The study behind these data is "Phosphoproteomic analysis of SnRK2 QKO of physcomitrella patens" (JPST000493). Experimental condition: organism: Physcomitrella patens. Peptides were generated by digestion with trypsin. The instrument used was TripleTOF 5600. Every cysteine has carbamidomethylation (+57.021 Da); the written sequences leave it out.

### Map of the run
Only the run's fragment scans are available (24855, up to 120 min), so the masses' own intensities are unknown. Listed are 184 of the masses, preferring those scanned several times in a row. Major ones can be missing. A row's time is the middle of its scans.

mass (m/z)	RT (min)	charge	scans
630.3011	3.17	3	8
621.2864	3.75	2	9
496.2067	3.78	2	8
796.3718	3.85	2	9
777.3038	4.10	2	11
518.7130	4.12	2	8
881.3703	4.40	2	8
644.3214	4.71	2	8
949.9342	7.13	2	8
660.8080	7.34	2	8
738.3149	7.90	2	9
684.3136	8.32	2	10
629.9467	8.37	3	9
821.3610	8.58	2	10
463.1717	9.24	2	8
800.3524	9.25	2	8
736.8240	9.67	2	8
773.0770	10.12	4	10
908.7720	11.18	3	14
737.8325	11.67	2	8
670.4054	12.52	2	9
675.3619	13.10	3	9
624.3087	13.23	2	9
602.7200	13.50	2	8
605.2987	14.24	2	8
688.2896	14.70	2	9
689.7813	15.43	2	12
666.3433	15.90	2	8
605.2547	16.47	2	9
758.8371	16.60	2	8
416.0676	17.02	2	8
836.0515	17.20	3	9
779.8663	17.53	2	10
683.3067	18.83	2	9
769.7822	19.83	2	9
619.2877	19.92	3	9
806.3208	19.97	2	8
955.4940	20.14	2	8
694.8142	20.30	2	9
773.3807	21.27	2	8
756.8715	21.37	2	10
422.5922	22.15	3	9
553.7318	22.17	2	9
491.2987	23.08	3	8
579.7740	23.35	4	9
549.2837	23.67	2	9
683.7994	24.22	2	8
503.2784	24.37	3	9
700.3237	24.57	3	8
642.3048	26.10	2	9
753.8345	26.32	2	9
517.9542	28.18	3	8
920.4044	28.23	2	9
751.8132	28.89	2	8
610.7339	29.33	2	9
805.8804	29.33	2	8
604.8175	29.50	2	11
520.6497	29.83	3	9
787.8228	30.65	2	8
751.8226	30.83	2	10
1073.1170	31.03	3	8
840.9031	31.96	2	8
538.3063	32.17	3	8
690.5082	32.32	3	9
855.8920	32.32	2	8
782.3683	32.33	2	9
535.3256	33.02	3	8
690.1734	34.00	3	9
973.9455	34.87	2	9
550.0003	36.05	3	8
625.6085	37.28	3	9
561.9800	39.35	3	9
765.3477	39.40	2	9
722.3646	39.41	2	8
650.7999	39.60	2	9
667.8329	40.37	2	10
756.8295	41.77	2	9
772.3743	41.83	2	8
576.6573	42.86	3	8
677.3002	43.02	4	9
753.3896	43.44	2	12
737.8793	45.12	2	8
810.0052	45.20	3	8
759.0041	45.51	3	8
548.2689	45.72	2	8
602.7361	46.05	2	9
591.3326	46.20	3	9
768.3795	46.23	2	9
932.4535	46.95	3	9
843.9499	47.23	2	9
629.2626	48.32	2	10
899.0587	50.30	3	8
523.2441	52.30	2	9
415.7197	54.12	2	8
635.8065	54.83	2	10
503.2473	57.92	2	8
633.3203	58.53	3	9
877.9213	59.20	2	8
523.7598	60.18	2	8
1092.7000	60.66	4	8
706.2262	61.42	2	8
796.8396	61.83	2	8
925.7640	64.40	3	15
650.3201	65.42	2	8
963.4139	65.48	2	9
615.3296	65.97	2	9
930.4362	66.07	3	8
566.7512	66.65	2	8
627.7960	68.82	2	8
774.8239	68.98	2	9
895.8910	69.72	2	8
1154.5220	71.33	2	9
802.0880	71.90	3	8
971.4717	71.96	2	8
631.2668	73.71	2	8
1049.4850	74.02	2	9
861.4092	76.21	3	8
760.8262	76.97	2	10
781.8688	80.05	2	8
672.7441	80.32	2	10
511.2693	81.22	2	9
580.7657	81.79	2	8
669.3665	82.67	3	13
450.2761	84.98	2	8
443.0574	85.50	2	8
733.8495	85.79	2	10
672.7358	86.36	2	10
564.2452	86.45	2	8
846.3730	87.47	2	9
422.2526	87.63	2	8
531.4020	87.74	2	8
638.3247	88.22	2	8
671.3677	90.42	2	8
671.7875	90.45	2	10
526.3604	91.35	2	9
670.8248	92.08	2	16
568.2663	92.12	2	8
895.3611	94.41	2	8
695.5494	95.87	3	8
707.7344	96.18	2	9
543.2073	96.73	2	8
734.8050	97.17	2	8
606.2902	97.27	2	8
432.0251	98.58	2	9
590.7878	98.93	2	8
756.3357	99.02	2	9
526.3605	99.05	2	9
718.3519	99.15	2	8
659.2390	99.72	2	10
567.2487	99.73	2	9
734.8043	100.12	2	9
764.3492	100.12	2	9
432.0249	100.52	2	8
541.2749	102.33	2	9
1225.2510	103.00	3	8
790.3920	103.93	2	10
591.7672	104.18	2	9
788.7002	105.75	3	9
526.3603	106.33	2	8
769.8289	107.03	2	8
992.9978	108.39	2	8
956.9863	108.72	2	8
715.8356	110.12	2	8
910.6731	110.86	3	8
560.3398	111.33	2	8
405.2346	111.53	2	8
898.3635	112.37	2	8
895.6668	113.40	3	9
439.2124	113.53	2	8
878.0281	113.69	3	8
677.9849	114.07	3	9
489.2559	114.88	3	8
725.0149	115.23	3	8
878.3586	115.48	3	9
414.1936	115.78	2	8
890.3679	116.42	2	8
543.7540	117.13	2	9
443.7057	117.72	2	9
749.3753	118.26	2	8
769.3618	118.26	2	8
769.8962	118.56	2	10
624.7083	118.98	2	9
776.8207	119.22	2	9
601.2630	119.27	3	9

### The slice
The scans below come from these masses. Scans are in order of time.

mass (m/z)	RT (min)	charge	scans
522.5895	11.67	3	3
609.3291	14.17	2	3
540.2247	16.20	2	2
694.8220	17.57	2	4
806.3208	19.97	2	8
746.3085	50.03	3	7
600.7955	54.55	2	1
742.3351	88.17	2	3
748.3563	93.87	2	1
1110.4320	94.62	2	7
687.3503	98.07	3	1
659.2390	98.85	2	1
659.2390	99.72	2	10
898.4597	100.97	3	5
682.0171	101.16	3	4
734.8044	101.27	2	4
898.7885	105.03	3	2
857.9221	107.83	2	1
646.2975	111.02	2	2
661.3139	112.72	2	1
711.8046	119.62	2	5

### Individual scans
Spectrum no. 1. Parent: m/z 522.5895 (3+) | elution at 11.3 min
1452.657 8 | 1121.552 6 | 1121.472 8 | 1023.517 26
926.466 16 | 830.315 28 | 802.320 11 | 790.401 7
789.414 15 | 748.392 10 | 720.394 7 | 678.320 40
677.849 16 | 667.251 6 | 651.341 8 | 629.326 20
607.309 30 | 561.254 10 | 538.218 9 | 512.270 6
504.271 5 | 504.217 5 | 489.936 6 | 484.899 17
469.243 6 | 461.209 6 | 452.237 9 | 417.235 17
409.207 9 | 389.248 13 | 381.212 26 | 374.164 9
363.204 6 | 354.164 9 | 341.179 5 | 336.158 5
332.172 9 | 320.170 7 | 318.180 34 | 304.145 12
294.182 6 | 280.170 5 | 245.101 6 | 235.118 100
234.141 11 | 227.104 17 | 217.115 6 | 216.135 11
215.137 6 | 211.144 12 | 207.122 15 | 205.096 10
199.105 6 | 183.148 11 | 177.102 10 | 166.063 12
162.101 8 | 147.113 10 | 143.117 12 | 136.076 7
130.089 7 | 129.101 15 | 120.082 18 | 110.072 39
Candidate peptides:
  LPPHPHS[+79.9663]LPEFSK (confidence 99%)
Explained peaks: 110.072 (imm H); 120.082 (imm F); 129.101 (y1-H2O); 130.089 (y1-NH3); 147.113 (y1); 183.148 (a2); 199.105 (int PE-CO); 207.122 (int PH-CO); 211.144 (b2); 216.135 (y2-H2O); 217.115 (y2-NH3); 227.104 (int PE); 234.141 (y2); 235.118 (int PH); 332.172 (int PPH); 363.204 (y3-H2O); 381.212 (y3); 489.936 (p-H3PO4+++); 504.217 (y8-NH3++); 512.270 (y9-H3PO4++); 561.254 (y9++); 607.309 (y5); 629.326 (y11-H3PO4++); 677.849 (y12-H3PO4++); 720.394 (y6); 748.392 (b7-H3PO4); 789.414 (y7-H3PO4); 926.466 (y8-H3PO4); 1023.517 (y9-H3PO4); 1452.657 (y12)

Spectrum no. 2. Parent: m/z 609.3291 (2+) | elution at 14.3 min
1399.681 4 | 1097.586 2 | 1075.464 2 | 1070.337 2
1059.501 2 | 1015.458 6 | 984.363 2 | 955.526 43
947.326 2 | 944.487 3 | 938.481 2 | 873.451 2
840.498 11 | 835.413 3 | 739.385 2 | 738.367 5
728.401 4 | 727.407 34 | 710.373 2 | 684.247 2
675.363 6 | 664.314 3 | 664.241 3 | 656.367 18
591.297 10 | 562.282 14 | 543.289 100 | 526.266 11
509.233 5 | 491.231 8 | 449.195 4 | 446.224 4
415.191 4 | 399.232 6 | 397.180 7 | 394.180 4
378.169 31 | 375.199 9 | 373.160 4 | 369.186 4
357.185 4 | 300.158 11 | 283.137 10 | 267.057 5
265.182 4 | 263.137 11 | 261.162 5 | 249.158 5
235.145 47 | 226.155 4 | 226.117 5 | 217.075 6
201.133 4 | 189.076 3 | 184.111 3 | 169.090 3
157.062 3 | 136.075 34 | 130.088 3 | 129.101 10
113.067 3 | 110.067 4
Candidate peptides:
  YVDIAIPANNK (confidence 99%)
Explained peaks: 129.101 (y1-H2O); 130.088 (y1-NH3); 136.075 (imm Y); 235.145 (a2); 263.137 (b2); 283.137 (int PAN); 357.185 (y3-H2O); 375.199 (y3); 378.169 (b3); 397.180 (int PANN); 526.266 (y5-NH3); 543.289 (y5); 562.282 (b5); 656.367 (y6); 675.363 (b6); 710.373 (y7-NH3); 727.407 (y7); 840.498 (y8); 938.481 (y9-NH3); 955.526 (y9)

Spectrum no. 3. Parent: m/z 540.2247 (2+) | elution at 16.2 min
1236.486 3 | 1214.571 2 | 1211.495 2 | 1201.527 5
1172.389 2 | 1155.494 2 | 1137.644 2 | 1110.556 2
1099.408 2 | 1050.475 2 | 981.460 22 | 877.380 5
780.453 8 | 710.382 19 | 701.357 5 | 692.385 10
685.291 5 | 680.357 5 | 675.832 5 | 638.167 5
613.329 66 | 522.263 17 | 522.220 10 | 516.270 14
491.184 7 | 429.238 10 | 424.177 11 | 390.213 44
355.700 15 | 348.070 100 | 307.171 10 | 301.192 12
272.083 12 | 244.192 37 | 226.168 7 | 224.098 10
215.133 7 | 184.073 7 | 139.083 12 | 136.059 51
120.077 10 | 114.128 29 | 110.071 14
Candidate peptides:
  SDS[+79.9663]PPSGAGPK (confidence 95%)
Explained peaks: 272.083 (b3-H3PO4); 301.192 (y3); 307.171 (y7++); 355.700 (y8++); 390.213 (y9-H3PO4++); 429.238 (y5); 516.270 (y6); 613.329 (y7); 692.385 (y8-H2O); 710.382 (y8); 877.380 (y9)

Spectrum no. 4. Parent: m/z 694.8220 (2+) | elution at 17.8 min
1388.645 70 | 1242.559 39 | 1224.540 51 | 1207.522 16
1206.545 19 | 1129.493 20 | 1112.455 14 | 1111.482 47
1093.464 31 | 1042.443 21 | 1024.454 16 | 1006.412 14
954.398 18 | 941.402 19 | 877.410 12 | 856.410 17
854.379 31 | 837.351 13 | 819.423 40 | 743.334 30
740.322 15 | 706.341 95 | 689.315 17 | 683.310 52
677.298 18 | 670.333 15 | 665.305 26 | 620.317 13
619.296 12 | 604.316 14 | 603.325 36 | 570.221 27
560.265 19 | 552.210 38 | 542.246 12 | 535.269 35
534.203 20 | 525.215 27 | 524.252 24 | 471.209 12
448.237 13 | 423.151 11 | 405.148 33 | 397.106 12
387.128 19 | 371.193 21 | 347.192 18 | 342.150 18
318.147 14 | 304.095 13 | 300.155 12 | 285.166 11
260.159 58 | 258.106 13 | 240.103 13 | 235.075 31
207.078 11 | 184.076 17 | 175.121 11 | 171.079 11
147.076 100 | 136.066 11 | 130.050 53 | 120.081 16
Candidate peptides:
  M[+15.9949]SSTFIGNSTSIQ (confidence 99%)
Explained peaks: 120.081 (imm F); 130.050 (y1-NH3); 147.076 (y1); 207.078 (a2); 235.075 (b2); 258.106 (b3-CH4SO); 260.159 (y2); 304.095 (b3-H2O); 347.192 (y3); 405.148 (b4-H2O); 423.151 (b4); 448.237 (y4); 535.269 (y5); 552.210 (b5-H2O); 570.221 (b5); 665.305 (b6-H2O); 683.310 (b6); 689.315 (y7-NH3); 706.341 (y7); 740.322 (b7); 819.423 (y8); 837.351 (b8-NH3); 854.379 (b8); 941.402 (b9); 1024.454 (b10-H2O); 1042.443 (b10); 1111.482 (b11-H2O); 1112.455 (b11-NH3); 1129.493 (b11); 1224.540 (b12-H2O); 1242.559 (b12)

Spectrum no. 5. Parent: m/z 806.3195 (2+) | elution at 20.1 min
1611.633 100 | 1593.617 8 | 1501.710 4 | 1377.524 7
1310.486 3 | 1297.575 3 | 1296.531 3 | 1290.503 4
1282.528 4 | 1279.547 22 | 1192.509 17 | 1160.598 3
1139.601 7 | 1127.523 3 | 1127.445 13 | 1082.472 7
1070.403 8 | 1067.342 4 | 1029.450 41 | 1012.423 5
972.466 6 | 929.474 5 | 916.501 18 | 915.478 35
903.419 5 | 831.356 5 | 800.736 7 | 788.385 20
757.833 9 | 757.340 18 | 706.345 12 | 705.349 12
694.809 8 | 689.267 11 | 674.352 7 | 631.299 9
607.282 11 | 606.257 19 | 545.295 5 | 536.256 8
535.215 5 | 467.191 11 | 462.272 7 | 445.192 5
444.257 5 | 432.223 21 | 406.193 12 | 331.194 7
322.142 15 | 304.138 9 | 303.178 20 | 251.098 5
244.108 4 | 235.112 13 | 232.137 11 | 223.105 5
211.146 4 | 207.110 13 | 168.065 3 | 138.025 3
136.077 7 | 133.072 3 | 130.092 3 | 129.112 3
Candidate peptides:
  SFSYGS[+79.9663]DNELEAGR (confidence 99%)
Explained peaks: 129.112 (imm R); 136.077 (imm Y); 207.110 (a2); 232.137 (y2); 235.112 (b2); 303.178 (y3); 322.142 (b3); 432.223 (y4); 467.191 (b4-H2O); 545.295 (y5); 674.352 (y6); 689.267 (y12++); 757.340 (p-H3PO4++); 788.385 (y7); 903.419 (y8); 1029.450 (y10-H3PO4); 1067.342 (b9); 1070.403 (y9); 1127.445 (y10); 1192.509 (y11-H3PO4); 1279.547 (y12-H3PO4); 1282.528 (b12-H3PO4); 1290.503 (y11); 1377.524 (y12); 1611.633 (p)

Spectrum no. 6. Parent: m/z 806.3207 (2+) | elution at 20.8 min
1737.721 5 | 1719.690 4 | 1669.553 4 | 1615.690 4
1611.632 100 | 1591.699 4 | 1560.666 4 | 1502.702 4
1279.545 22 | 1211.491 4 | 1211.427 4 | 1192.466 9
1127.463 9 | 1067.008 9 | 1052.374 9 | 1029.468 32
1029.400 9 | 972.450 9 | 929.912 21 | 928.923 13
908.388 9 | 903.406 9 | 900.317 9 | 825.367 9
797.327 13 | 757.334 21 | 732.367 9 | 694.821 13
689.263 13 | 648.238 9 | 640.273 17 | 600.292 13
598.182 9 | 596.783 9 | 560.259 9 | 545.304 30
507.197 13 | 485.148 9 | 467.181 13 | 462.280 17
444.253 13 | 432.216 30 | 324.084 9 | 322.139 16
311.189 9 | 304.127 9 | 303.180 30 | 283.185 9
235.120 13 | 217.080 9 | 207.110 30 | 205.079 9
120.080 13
Same precursor as scan 5. The peaks in common include scan 5's b3, y3, y4, y5, y8 and y12++.
Candidate peptides:
  SFSYGS[+79.9663]DNELEAGR (confidence 98%)
Explained peaks: 120.080 (imm F); 207.110 (a2); 303.180 (y3); 304.127 (b3-H2O); 322.139 (b3); 432.216 (y4); 467.181 (b4-H2O); 545.304 (y5); 640.273 (y12-H3PO4++); 689.263 (y12++); 757.334 (p-H3PO4++); 797.327 (p-H2O++); 903.406 (y8); 972.450 (y9-H3PO4); 1029.468 (y10-H3PO4); 1211.491 (b11-H3PO4); 1279.545 (y12-H3PO4); 1611.632 (p)

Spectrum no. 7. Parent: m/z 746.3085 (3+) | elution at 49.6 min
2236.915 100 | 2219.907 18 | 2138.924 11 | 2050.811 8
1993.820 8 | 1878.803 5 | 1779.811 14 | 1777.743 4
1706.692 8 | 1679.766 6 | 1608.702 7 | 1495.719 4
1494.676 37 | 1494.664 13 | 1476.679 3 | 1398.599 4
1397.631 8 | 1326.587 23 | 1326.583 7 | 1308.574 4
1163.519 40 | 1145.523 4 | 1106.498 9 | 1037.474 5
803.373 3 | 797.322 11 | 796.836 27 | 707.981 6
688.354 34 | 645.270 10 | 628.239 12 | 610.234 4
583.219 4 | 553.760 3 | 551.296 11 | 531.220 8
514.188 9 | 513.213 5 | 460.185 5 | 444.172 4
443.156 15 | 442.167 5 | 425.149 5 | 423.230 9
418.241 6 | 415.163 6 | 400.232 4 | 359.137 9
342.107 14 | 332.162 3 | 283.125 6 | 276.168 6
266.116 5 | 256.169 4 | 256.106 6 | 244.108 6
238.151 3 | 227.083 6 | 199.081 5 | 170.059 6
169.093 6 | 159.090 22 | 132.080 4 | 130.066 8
Candidate peptides:
  WGDTANPAYGS[+79.9663]FSDHQFTR (confidence 90%)
  WGDTANPAYGSFS[+79.9663]DHQFTR (confidence 10%)
Explained peaks, assuming the first: 159.090 (imm W); 244.108 (b2); 276.168 (y2); 332.162 (int PAY); 359.137 (b3); 423.230 (y3); 442.167 (b4-H2O); 460.185 (b4); 513.213 (b5-H2O); 531.220 (b5); 551.296 (y4); 553.760 (y9-H3PO4++); 628.239 (b6-NH3); 645.270 (b6); 688.354 (y5); 796.836 (y13++); 803.373 (y6); 1037.474 (y8); 1106.498 (y9-H3PO4); 1163.519 (y10-H3PO4); 1326.587 (y11-H3PO4); 1397.631 (y12-H3PO4); 1494.676 (y13-H3PO4); 1608.702 (y14-H3PO4); 1679.766 (y15-H3PO4); 1706.692 (y14); 1777.743 (y15); 1878.803 (y16); 1993.820 (y17); 2050.811 (y18); 2236.915 (p)

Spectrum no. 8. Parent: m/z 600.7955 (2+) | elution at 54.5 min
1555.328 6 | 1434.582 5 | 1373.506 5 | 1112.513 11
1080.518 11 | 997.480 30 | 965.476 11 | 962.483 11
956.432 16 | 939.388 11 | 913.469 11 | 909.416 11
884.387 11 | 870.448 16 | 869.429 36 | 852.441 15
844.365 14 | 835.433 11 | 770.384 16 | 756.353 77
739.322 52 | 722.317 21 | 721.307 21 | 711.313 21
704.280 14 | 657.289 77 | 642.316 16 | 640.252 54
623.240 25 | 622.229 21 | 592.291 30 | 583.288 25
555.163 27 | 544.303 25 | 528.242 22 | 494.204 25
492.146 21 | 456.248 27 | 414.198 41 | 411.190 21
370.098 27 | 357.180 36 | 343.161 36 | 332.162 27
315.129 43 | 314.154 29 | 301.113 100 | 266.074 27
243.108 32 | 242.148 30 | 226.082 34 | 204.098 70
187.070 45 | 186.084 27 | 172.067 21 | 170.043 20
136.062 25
Candidate peptides:
  NGELNEVLQNA (confidence 99%)
Explained peaks: 187.070 (y2-NH3); 204.098 (y2); 242.148 (int LQ); 243.108 (int QN); 301.113 (b3); 315.129 (y3-NH3); 332.162 (y3); 343.161 (int NEV); 357.180 (int ELN); 414.198 (b4); 456.248 (int LNEV); 528.242 (b5); 544.303 (y5); 592.291 (p-NH3++); 640.252 (b6-NH3); 657.289 (b6); 739.322 (b7-NH3); 756.353 (b7); 869.429 (b8); 997.480 (b9)

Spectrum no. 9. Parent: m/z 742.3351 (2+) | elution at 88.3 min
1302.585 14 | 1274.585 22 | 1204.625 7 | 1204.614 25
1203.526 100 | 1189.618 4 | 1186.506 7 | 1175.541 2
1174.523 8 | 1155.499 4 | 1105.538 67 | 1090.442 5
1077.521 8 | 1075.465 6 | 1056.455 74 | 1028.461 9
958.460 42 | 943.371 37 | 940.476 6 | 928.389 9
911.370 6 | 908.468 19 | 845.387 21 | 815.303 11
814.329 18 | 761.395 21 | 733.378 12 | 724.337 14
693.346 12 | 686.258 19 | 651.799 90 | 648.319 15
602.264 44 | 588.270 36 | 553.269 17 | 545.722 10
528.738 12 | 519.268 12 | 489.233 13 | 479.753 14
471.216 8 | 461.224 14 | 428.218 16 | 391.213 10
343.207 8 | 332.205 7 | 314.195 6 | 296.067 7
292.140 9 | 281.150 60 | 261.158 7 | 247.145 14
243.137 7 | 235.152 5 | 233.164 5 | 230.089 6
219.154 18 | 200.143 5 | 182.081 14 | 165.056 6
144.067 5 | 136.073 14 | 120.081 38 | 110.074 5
Candidate peptides:
  GAS[+79.9663]PGHVQELFVY (confidence 99%)
Explained peaks: 110.074 (imm H); 120.081 (imm F); 136.073 (imm Y); 182.081 (y1); 243.137 (int EL); 247.145 (int FV); 281.150 (y2); 292.140 (int PGH); 296.067 (b3); 428.218 (y3); 519.268 (int PGHVQ); 528.738 (b10++); 553.269 (b11-H3PO4++); 602.264 (b11++); 651.799 (b12++); 686.258 (b7); 693.346 (p-H3PO4++); 814.329 (b8); 845.387 (b9-H3PO4); 943.371 (b9); 958.460 (b10-H3PO4); 1028.461 (a10); 1056.455 (b10); 1105.538 (b11-H3PO4); 1186.506 (b11-NH3); 1203.526 (b11); 1204.614 (b12-H3PO4); 1302.585 (b12)

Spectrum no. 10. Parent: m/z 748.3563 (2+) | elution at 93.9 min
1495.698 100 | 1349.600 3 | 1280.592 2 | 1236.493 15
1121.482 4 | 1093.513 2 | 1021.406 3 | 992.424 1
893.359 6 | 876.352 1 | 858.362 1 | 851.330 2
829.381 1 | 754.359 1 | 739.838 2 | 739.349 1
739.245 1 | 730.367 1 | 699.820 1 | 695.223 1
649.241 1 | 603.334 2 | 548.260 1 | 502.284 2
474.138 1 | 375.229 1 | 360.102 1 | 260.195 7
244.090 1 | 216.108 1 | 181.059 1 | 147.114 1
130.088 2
Candidate peptides:
  SQYNREDVEDLK (confidence 99%)
Explained peaks: 130.088 (y1-NH3); 147.114 (y1); 260.195 (y2); 375.229 (y3); 603.334 (y5); 739.349 (p-H2O++); 739.838 (p-NH3++); 829.381 (y7-H2O); 876.352 (b7-NH3); 893.359 (b7); 992.424 (b8); 1121.482 (b9); 1236.493 (b10); 1280.592 (y10); 1349.600 (b11); 1495.698 (p)

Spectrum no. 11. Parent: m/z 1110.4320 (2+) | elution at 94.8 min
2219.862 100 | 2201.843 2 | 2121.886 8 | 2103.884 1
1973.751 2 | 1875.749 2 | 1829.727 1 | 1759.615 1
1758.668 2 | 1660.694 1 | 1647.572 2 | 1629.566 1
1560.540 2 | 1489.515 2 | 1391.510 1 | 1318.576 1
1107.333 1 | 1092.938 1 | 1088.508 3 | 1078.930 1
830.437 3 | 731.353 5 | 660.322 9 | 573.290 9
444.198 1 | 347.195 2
Candidate peptides:
  M[+15.9949]VGSAGS[+79.9663]ESDDEEVASPEAEK (confidence 60%)
  M[+15.9949]VGSAGSES[+79.9663]DDEEVASPEAEK (confidence 35%)
Explained peaks, assuming the first: 347.195 (y3); 444.198 (b5-H2O); 573.290 (y5); 660.322 (y6); 731.353 (y7); 830.437 (y8); 1088.508 (y10); 1318.576 (y12); 1391.510 (b14-H3PO4); 1489.515 (b14); 1560.540 (b15); 1629.566 (b16-H2O); 1647.572 (b16); 1660.694 (y16-H3PO4); 1758.668 (y16); 1829.727 (y17); 1875.749 (y19-H3PO4); 1973.751 (y19); 2219.862 (p)

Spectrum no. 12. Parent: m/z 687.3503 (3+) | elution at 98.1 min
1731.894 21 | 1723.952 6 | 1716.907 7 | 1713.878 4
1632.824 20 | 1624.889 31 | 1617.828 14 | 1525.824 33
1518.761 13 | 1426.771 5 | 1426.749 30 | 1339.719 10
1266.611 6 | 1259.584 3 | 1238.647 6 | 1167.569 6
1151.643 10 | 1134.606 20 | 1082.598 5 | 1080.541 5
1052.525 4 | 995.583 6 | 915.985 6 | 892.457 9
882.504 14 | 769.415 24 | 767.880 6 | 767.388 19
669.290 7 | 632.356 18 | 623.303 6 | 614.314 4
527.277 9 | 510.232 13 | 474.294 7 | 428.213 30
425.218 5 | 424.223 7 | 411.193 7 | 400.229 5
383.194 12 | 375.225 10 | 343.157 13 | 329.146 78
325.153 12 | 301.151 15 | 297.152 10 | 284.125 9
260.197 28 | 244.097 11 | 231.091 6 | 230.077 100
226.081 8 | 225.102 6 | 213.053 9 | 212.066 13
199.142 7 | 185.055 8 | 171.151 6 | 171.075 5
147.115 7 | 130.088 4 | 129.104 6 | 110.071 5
Candidate peptides: no confident match

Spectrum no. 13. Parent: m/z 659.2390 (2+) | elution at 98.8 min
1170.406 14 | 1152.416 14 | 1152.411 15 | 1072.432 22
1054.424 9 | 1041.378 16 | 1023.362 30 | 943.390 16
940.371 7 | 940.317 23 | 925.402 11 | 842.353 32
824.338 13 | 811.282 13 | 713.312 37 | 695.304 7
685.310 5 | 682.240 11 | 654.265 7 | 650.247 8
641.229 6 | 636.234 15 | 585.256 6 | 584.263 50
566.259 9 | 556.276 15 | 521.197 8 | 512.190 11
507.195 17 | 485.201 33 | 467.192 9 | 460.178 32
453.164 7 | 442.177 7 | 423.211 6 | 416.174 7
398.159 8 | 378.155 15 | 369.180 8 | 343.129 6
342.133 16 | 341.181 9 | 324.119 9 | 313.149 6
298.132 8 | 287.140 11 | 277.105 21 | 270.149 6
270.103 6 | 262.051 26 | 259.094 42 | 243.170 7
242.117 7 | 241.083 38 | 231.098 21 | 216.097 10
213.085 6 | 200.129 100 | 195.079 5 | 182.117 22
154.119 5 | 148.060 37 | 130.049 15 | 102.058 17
Candidate peptides:
  SGAAS[+79.9663]EVEETEE (confidence 98%)
Explained peaks: 130.049 (y1-H2O); 148.060 (y1); 213.085 (int ET-H2O); 216.097 (b3); 231.098 (int ET); 259.094 (y2-H2O); 277.105 (y2); 287.140 (b4); 378.155 (y3); 485.201 (b6-H3PO4); 507.195 (y4); 584.263 (b7-H3PO4); 636.234 (y5); 650.247 (p-H2O++); 682.240 (b7); 713.312 (b8-H3PO4); 811.282 (b8); 842.353 (b9-H3PO4); 940.317 (b9); 943.390 (b10-H3PO4); 1023.362 (b10-H2O); 1041.378 (b10); 1072.432 (b11-H3PO4); 1152.411 (b11-H2O); 1170.406 (b11)

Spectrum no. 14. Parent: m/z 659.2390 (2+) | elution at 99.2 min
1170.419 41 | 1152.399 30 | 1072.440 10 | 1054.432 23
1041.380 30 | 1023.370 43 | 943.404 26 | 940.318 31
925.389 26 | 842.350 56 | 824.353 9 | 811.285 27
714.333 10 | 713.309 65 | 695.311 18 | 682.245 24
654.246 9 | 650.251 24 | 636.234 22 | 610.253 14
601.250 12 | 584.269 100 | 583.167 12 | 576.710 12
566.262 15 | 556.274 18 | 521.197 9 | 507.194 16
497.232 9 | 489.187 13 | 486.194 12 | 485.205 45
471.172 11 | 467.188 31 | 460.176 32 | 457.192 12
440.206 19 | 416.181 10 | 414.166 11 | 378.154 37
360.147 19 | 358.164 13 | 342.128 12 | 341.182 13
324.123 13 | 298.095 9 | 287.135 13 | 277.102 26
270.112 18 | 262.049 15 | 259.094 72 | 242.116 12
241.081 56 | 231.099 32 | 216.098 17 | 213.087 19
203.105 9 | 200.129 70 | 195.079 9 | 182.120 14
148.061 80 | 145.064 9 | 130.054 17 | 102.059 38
The same precursor as scan 13 and at about the same time. Recurring here: that scan's b9, b10, b11, y1, y2, y3, y4 and y5.
Candidate peptides:
  SGAAS[+79.9663]EVEETEE (confidence 99%)
Explained peaks: 148.061 (y1); 213.087 (int ET-H2O); 216.098 (b3); 231.099 (int ET); 259.094 (y2-H2O); 277.102 (y2); 287.135 (b4); 378.154 (y3); 485.205 (b6-H3PO4); 489.187 (y4-H2O); 507.194 (y4); 584.269 (b7-H3PO4); 610.253 (p-H3PO4++); 636.234 (y5); 654.246 (a7); 682.245 (b7); 713.309 (b8-H3PO4); 811.285 (b8); 842.350 (b9-H3PO4); 940.318 (b9); 943.404 (b10-H3PO4); 1023.370 (b10-H2O); 1041.380 (b10); 1072.440 (b11-H3PO4); 1152.399 (b11-H2O); 1170.419 (b11)

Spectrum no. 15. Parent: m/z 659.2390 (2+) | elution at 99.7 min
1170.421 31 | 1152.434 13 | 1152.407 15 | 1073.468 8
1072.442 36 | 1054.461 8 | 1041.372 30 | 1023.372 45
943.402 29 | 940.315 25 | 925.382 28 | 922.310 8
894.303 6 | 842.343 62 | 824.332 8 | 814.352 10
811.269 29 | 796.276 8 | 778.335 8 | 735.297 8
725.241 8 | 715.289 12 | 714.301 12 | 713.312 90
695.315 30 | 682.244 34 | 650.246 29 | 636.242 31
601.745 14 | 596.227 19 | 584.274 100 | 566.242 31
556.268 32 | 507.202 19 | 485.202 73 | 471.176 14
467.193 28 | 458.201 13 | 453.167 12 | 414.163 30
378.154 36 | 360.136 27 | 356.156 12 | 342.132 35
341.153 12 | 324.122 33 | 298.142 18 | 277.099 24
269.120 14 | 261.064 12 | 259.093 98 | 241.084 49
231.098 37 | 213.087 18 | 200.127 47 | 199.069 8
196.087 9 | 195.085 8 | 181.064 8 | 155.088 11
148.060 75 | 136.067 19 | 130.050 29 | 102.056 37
Candidate peptides:
  SGAAS[+79.9663]EVEETEE (confidence 50%)
  S[+79.9663]GAASEVEETEE (confidence 50%)
Explained peaks, assuming the first: 102.056 (imm E); 130.050 (y1-H2O); 148.060 (y1); 213.087 (int ET-H2O); 231.098 (int ET); 259.093 (y2-H2O); 269.120 (b4-H2O); 277.099 (y2); 356.156 (b5-H3PO4); 360.136 (y3-H2O); 378.154 (y3); 485.202 (b6-H3PO4); 507.202 (y4); 584.274 (b7-H3PO4); 636.242 (y5); 650.246 (p-H2O++); 682.244 (b7); 713.312 (b8-H3PO4); 735.297 (y6); 842.343 (b9-H3PO4); 922.310 (b9-H2O); 940.315 (b9); 943.402 (b10-H3PO4); 1023.372 (b10-H2O); 1041.372 (b10); 1072.442 (b11-H3PO4); 1152.407 (b11-H2O); 1170.421 (b11)

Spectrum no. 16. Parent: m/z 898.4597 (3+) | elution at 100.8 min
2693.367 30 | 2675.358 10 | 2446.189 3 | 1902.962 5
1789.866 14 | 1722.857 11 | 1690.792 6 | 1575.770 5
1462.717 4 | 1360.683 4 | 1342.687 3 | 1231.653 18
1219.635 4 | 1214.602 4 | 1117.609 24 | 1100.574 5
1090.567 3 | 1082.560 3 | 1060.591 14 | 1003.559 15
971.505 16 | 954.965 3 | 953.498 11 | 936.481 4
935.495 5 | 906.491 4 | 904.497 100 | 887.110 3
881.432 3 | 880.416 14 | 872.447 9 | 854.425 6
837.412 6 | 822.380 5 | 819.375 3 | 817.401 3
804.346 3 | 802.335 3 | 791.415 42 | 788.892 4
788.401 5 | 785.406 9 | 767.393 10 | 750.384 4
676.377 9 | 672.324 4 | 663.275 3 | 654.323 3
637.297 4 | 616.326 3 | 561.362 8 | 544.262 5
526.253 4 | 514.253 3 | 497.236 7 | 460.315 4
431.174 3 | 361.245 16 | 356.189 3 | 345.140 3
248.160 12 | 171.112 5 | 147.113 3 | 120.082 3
Candidate peptides:
  GLANGTGTLSVFTNENGGVIDDTVITK (confidence 99%)
Explained peaks: 120.082 (imm F); 147.113 (y1); 171.112 (b2); 248.160 (y2); 345.140 (int TNE); 356.189 (b4); 361.245 (y3); 431.174 (int DDTV); 460.315 (y4); 497.236 (b6-NH3); 514.253 (b6); 561.362 (y5); 616.326 (y12++); 654.323 (b8-H2O); 672.324 (b8); 676.377 (y6); 767.393 (b9-H2O); 785.406 (b9); 788.401 (y15++); 791.415 (y7); 854.425 (b10-H2O); 872.447 (b10); 904.497 (y8); 953.498 (b11-H2O); 954.965 (y18++); 971.505 (b11); 1003.559 (y9); 1060.591 (y10); 1090.567 (y21++); 1100.574 (b12-H2O); 1117.609 (y11); 1214.602 (y12-NH3); 1219.635 (b13); 1231.653 (y12); 1342.687 (y13-H2O); 1360.683 (y13); 1462.717 (b15); 1575.770 (y15); 1690.792 (b18); 1722.857 (y16); 1789.866 (b19); 1902.962 (b20); 2446.189 (b25); 2693.367 (p)

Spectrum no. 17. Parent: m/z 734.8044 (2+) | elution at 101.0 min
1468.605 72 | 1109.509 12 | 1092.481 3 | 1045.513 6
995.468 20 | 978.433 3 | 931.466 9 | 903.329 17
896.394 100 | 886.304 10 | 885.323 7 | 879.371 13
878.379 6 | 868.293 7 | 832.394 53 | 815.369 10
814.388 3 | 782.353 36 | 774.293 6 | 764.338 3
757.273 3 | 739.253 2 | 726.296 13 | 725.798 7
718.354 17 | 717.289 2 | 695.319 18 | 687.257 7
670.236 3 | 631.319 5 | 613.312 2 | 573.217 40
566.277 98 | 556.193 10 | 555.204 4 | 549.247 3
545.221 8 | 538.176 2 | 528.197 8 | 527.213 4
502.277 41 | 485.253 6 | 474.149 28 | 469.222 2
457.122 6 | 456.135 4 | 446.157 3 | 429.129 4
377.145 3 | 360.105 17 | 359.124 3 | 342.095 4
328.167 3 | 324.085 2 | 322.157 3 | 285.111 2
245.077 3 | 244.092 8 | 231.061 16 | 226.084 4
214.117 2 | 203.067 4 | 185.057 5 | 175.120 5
Candidate peptides:
  DGADDVGIM[+15.9949]QEM[+15.9949]R (confidence 75%)
Explained peaks: 175.120 (y1); 226.084 (b3-H2O); 244.092 (b3); 322.157 (y2); 359.124 (b4); 446.157 (a5); 456.135 (b5-H2O); 474.149 (b5); 545.221 (a6); 555.204 (b6-H2O); 573.217 (b6); 725.798 (p-H2O++); 726.296 (y5); 878.379 (y7-H2O); 879.371 (y7-NH3); 896.394 (y7); 931.466 (y8-CH4SO); 978.433 (y8-NH3); 995.468 (y8); 1092.481 (y9-H2O); 1468.605 (p)

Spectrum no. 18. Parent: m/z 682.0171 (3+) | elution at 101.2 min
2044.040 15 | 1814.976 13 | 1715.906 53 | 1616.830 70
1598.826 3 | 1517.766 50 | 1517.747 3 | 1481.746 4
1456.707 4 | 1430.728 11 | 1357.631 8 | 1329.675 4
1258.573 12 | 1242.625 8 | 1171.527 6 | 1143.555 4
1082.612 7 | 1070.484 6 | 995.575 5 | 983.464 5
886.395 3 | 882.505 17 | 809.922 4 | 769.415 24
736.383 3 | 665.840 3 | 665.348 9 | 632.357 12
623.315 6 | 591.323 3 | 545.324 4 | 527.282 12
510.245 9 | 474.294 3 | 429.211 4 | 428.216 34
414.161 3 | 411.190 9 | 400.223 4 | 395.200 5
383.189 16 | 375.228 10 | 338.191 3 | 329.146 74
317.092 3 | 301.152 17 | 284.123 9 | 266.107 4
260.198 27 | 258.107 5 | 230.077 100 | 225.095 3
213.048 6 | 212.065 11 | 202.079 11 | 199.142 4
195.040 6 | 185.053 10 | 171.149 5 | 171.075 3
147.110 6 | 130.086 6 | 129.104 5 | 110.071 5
Candidate peptides:
  DNVVVSTSCSLLHSAVDLK (confidence 99%)
Explained peaks: 110.071 (imm H); 130.086 (y1-NH3); 147.110 (y1); 202.079 (a2); 212.065 (b2-H2O); 213.048 (b2-NH3); 230.077 (b2); 260.198 (y2); 301.152 (a3); 329.146 (b3); 375.228 (y3); 411.190 (b4-NH3); 428.216 (b4); 474.294 (y4); 527.282 (b5); 545.324 (y5); 632.357 (y6); 665.348 (y12++); 769.415 (y7); 882.505 (y8); 995.575 (y9); 1082.612 (y10); 1329.675 (y12); 1430.728 (y13); 1517.766 (y14); 1598.826 (y15-H2O); 1616.830 (y15); 1715.906 (y16); 1814.976 (y17); 2044.040 (p)

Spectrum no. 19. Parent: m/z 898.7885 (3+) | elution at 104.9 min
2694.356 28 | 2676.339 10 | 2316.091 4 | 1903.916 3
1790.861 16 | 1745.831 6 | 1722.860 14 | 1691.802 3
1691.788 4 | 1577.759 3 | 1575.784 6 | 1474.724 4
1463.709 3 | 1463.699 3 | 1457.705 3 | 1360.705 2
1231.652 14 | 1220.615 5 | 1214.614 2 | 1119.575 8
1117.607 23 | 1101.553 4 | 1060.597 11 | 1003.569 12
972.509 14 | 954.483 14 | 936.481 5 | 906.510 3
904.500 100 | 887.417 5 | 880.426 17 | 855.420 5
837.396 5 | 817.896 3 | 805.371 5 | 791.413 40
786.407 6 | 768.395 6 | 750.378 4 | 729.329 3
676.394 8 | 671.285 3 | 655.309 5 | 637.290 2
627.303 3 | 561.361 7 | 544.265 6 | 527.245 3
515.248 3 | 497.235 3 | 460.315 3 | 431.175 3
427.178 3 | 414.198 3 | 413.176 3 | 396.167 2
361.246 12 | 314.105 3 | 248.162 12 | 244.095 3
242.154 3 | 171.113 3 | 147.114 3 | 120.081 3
Relative to scan 16, the neutral mass is about 0.99 Da heavier. Recurring here: scan 16's y8, y9, y10, y11, y12, y13, y15 and y16. Shifted by that mass: scan 16's b6 to 515.248, b9 to 786.407, b11 to 972.509, b13 to 1220.615, b15 to 1463.699.
Candidate peptides:
  GLAN[+0.9840]GTGTLSVFTNENGGVIDDTVITK (confidence 95%)
Explained peaks: 120.081 (imm F); 147.114 (y1); 171.113 (b2); 242.154 (b3); 244.095 (int NE); 248.162 (y2); 361.246 (y3); 414.198 (b5); 460.315 (y4); 497.235 (b6-H2O); 515.248 (b6); 561.361 (y5); 655.309 (b8-H2O); 676.394 (y6); 768.395 (b9-H2O); 786.407 (b9); 791.413 (y7); 855.420 (b10-H2O); 904.500 (y8); 954.483 (b11-H2O); 972.509 (b11); 1003.569 (y9); 1060.597 (y10); 1101.553 (b12-H2O); 1117.607 (y11); 1119.575 (b12); 1214.614 (y12-NH3); 1220.615 (b13); 1231.652 (y12); 1360.705 (y13); 1457.705 (y14-NH3); 1463.699 (b15); 1474.724 (y14); 1575.784 (y15); 1577.759 (b16); 1691.788 (b18); 1722.860 (y16); 1790.861 (b19); 1903.916 (b20); 2316.091 (b24-H2O); 2694.356 (p)

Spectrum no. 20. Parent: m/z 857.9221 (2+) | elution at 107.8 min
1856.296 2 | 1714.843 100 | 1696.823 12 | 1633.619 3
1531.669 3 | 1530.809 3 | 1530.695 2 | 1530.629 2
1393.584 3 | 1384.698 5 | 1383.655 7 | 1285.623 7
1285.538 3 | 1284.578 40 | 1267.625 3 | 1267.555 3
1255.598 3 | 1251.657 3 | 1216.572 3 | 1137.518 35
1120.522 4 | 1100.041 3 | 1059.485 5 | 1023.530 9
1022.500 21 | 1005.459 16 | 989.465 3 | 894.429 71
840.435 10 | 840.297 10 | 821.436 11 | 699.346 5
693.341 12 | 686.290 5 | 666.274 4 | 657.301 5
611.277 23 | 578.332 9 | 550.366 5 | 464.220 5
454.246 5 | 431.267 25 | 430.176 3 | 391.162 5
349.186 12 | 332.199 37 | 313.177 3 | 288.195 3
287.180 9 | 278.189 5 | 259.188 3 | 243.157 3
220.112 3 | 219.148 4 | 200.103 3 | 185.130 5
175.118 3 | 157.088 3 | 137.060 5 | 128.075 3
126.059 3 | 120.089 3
Candidate peptides:
  AIFVFDQPSVFDSSR (confidence 99%)
Explained peaks: 175.118 (y1); 185.130 (b2); 332.199 (b3); 349.186 (y3); 391.162 (int FDQ); 431.267 (b4); 578.332 (b5); 611.277 (y5); 894.429 (y8); 1005.459 (y9-NH3); 1022.500 (y9); 1137.518 (y10); 1251.657 (b11); 1267.555 (y11-NH3); 1284.578 (y11); 1383.655 (y12); 1530.695 (y13); 1714.843 (p)

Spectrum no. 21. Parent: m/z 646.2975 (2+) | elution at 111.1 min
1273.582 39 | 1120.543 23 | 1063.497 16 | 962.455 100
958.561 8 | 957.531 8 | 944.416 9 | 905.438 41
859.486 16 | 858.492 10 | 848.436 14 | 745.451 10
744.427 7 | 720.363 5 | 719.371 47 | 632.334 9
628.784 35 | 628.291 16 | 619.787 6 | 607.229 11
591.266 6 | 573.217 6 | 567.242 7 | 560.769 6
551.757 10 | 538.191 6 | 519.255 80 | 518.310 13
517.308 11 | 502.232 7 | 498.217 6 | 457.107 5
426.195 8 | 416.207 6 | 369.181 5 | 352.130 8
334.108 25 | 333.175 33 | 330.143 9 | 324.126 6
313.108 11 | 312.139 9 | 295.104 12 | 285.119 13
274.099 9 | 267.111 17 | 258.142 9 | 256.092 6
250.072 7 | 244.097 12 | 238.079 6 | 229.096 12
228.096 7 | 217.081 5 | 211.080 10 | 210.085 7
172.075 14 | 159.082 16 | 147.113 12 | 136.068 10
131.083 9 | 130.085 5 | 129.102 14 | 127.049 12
Candidate peptides:
  GNGTGGESIWGEK (confidence 99%)
Explained peaks: 129.102 (y1-H2O); 130.085 (y1-NH3); 147.113 (y1); 211.080 (b3-H2O); 217.081 (int ES); 229.096 (b3); 258.142 (y2-H2O); 313.108 (b4-NH3); 330.143 (b4); 333.175 (y3); 502.232 (y4-NH3); 519.255 (y4); 551.757 (y11-H2O++); 560.769 (y11++); 573.217 (b7); 632.334 (y5); 719.371 (y6); 905.438 (y8); 962.455 (y9); 1063.497 (y10); 1120.543 (y11)

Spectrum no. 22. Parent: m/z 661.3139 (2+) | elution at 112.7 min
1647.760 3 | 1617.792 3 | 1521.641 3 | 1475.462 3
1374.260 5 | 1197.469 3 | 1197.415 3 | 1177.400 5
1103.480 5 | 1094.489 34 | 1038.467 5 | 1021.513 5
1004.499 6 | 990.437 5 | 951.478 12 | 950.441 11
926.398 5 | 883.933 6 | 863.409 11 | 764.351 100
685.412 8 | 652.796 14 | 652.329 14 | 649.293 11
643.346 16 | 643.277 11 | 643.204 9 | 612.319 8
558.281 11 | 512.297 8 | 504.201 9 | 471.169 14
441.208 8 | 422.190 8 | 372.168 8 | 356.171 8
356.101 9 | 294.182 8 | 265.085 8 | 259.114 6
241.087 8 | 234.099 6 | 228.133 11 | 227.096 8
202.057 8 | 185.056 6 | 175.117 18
Candidate peptides:
  INGSSVPEEDFK (confidence 90%)
Explained peaks: 228.133 (b2); 294.182 (y2); 441.208 (b5-H2O); 471.169 (int PEED); 558.281 (b6); 649.293 (y5-H2O); 652.796 (p-NH3++); 764.351 (y6); 863.409 (y7); 950.441 (y8); 1094.489 (y10)

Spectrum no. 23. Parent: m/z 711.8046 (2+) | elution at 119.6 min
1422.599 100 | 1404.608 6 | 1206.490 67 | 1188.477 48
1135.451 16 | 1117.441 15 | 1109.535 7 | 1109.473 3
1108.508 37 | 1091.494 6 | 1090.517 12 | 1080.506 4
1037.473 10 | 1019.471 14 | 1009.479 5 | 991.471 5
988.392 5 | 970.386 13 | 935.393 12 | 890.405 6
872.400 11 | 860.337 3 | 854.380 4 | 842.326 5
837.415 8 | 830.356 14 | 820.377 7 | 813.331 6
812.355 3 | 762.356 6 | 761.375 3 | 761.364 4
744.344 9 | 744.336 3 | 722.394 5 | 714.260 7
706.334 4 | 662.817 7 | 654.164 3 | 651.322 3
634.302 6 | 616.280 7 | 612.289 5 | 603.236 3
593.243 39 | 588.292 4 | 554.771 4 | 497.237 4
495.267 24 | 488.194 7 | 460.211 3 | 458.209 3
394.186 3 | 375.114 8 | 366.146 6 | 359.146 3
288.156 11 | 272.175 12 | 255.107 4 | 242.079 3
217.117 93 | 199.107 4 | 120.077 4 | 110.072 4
Candidate peptides:
  DSGDLDNLPGS[+79.9663]PR (confidence 90%)
Explained peaks: 242.079 (b3-H2O); 272.175 (y2); 375.114 (b4); 488.194 (b5); 495.267 (y5-H3PO4); 593.243 (y5); 603.236 (b6); 662.817 (p-H3PO4++); 706.334 (y6); 722.394 (y7-H3PO4); 812.355 (b8-H2O); 813.331 (b8-NH3); 820.377 (y7); 830.356 (b8); 837.415 (y8-H3PO4); 935.393 (y8); 1422.599 (p)

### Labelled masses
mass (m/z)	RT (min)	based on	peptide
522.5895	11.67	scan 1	LPPHPHS[+79.9663]LPEFSK
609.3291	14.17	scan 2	YVDIAIPANNK
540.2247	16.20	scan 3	SDS[+79.9663]PPSGAGPK
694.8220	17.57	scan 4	M[+15.9949]SSTFIGNSTSIQ
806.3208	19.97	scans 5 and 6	SFSYGS[+79.9663]DNELEAGR
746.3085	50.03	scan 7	WGDTANPAYGS[+79.9663]FSDHQFTR (site uncertain)
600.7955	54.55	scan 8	NGELNEVLQNA
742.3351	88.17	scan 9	GAS[+79.9663]PGHVQELFVY
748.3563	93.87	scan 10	SQYNREDVEDLK
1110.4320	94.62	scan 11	M[+15.9949]VGSAGS[+79.9663]ESDDEEVASPEAEK (site uncertain)
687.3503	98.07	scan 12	unlabelled
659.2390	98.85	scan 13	SGAAS[+79.9663]EVEETEE
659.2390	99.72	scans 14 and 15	SGAAS[+79.9663]EVEETEE
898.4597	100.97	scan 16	GLANGTGTLSVFTNENGGVIDDTVITK
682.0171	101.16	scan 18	DNVVVSTSCSLLHSAVDLK
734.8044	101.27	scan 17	DGADDVGIM[+15.9949]QEM[+15.9949]R (uncertain)
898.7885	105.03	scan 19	GLAN[+0.9840]GTGTLSVFTNENGGVIDDTVITK
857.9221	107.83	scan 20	AIFVFDQPSVFDSSR
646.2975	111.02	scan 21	GNGTGGESIWGEK
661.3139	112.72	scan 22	INGSSVPEEDFK
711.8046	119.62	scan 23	DSGDLDNLPGS[+79.9663]PR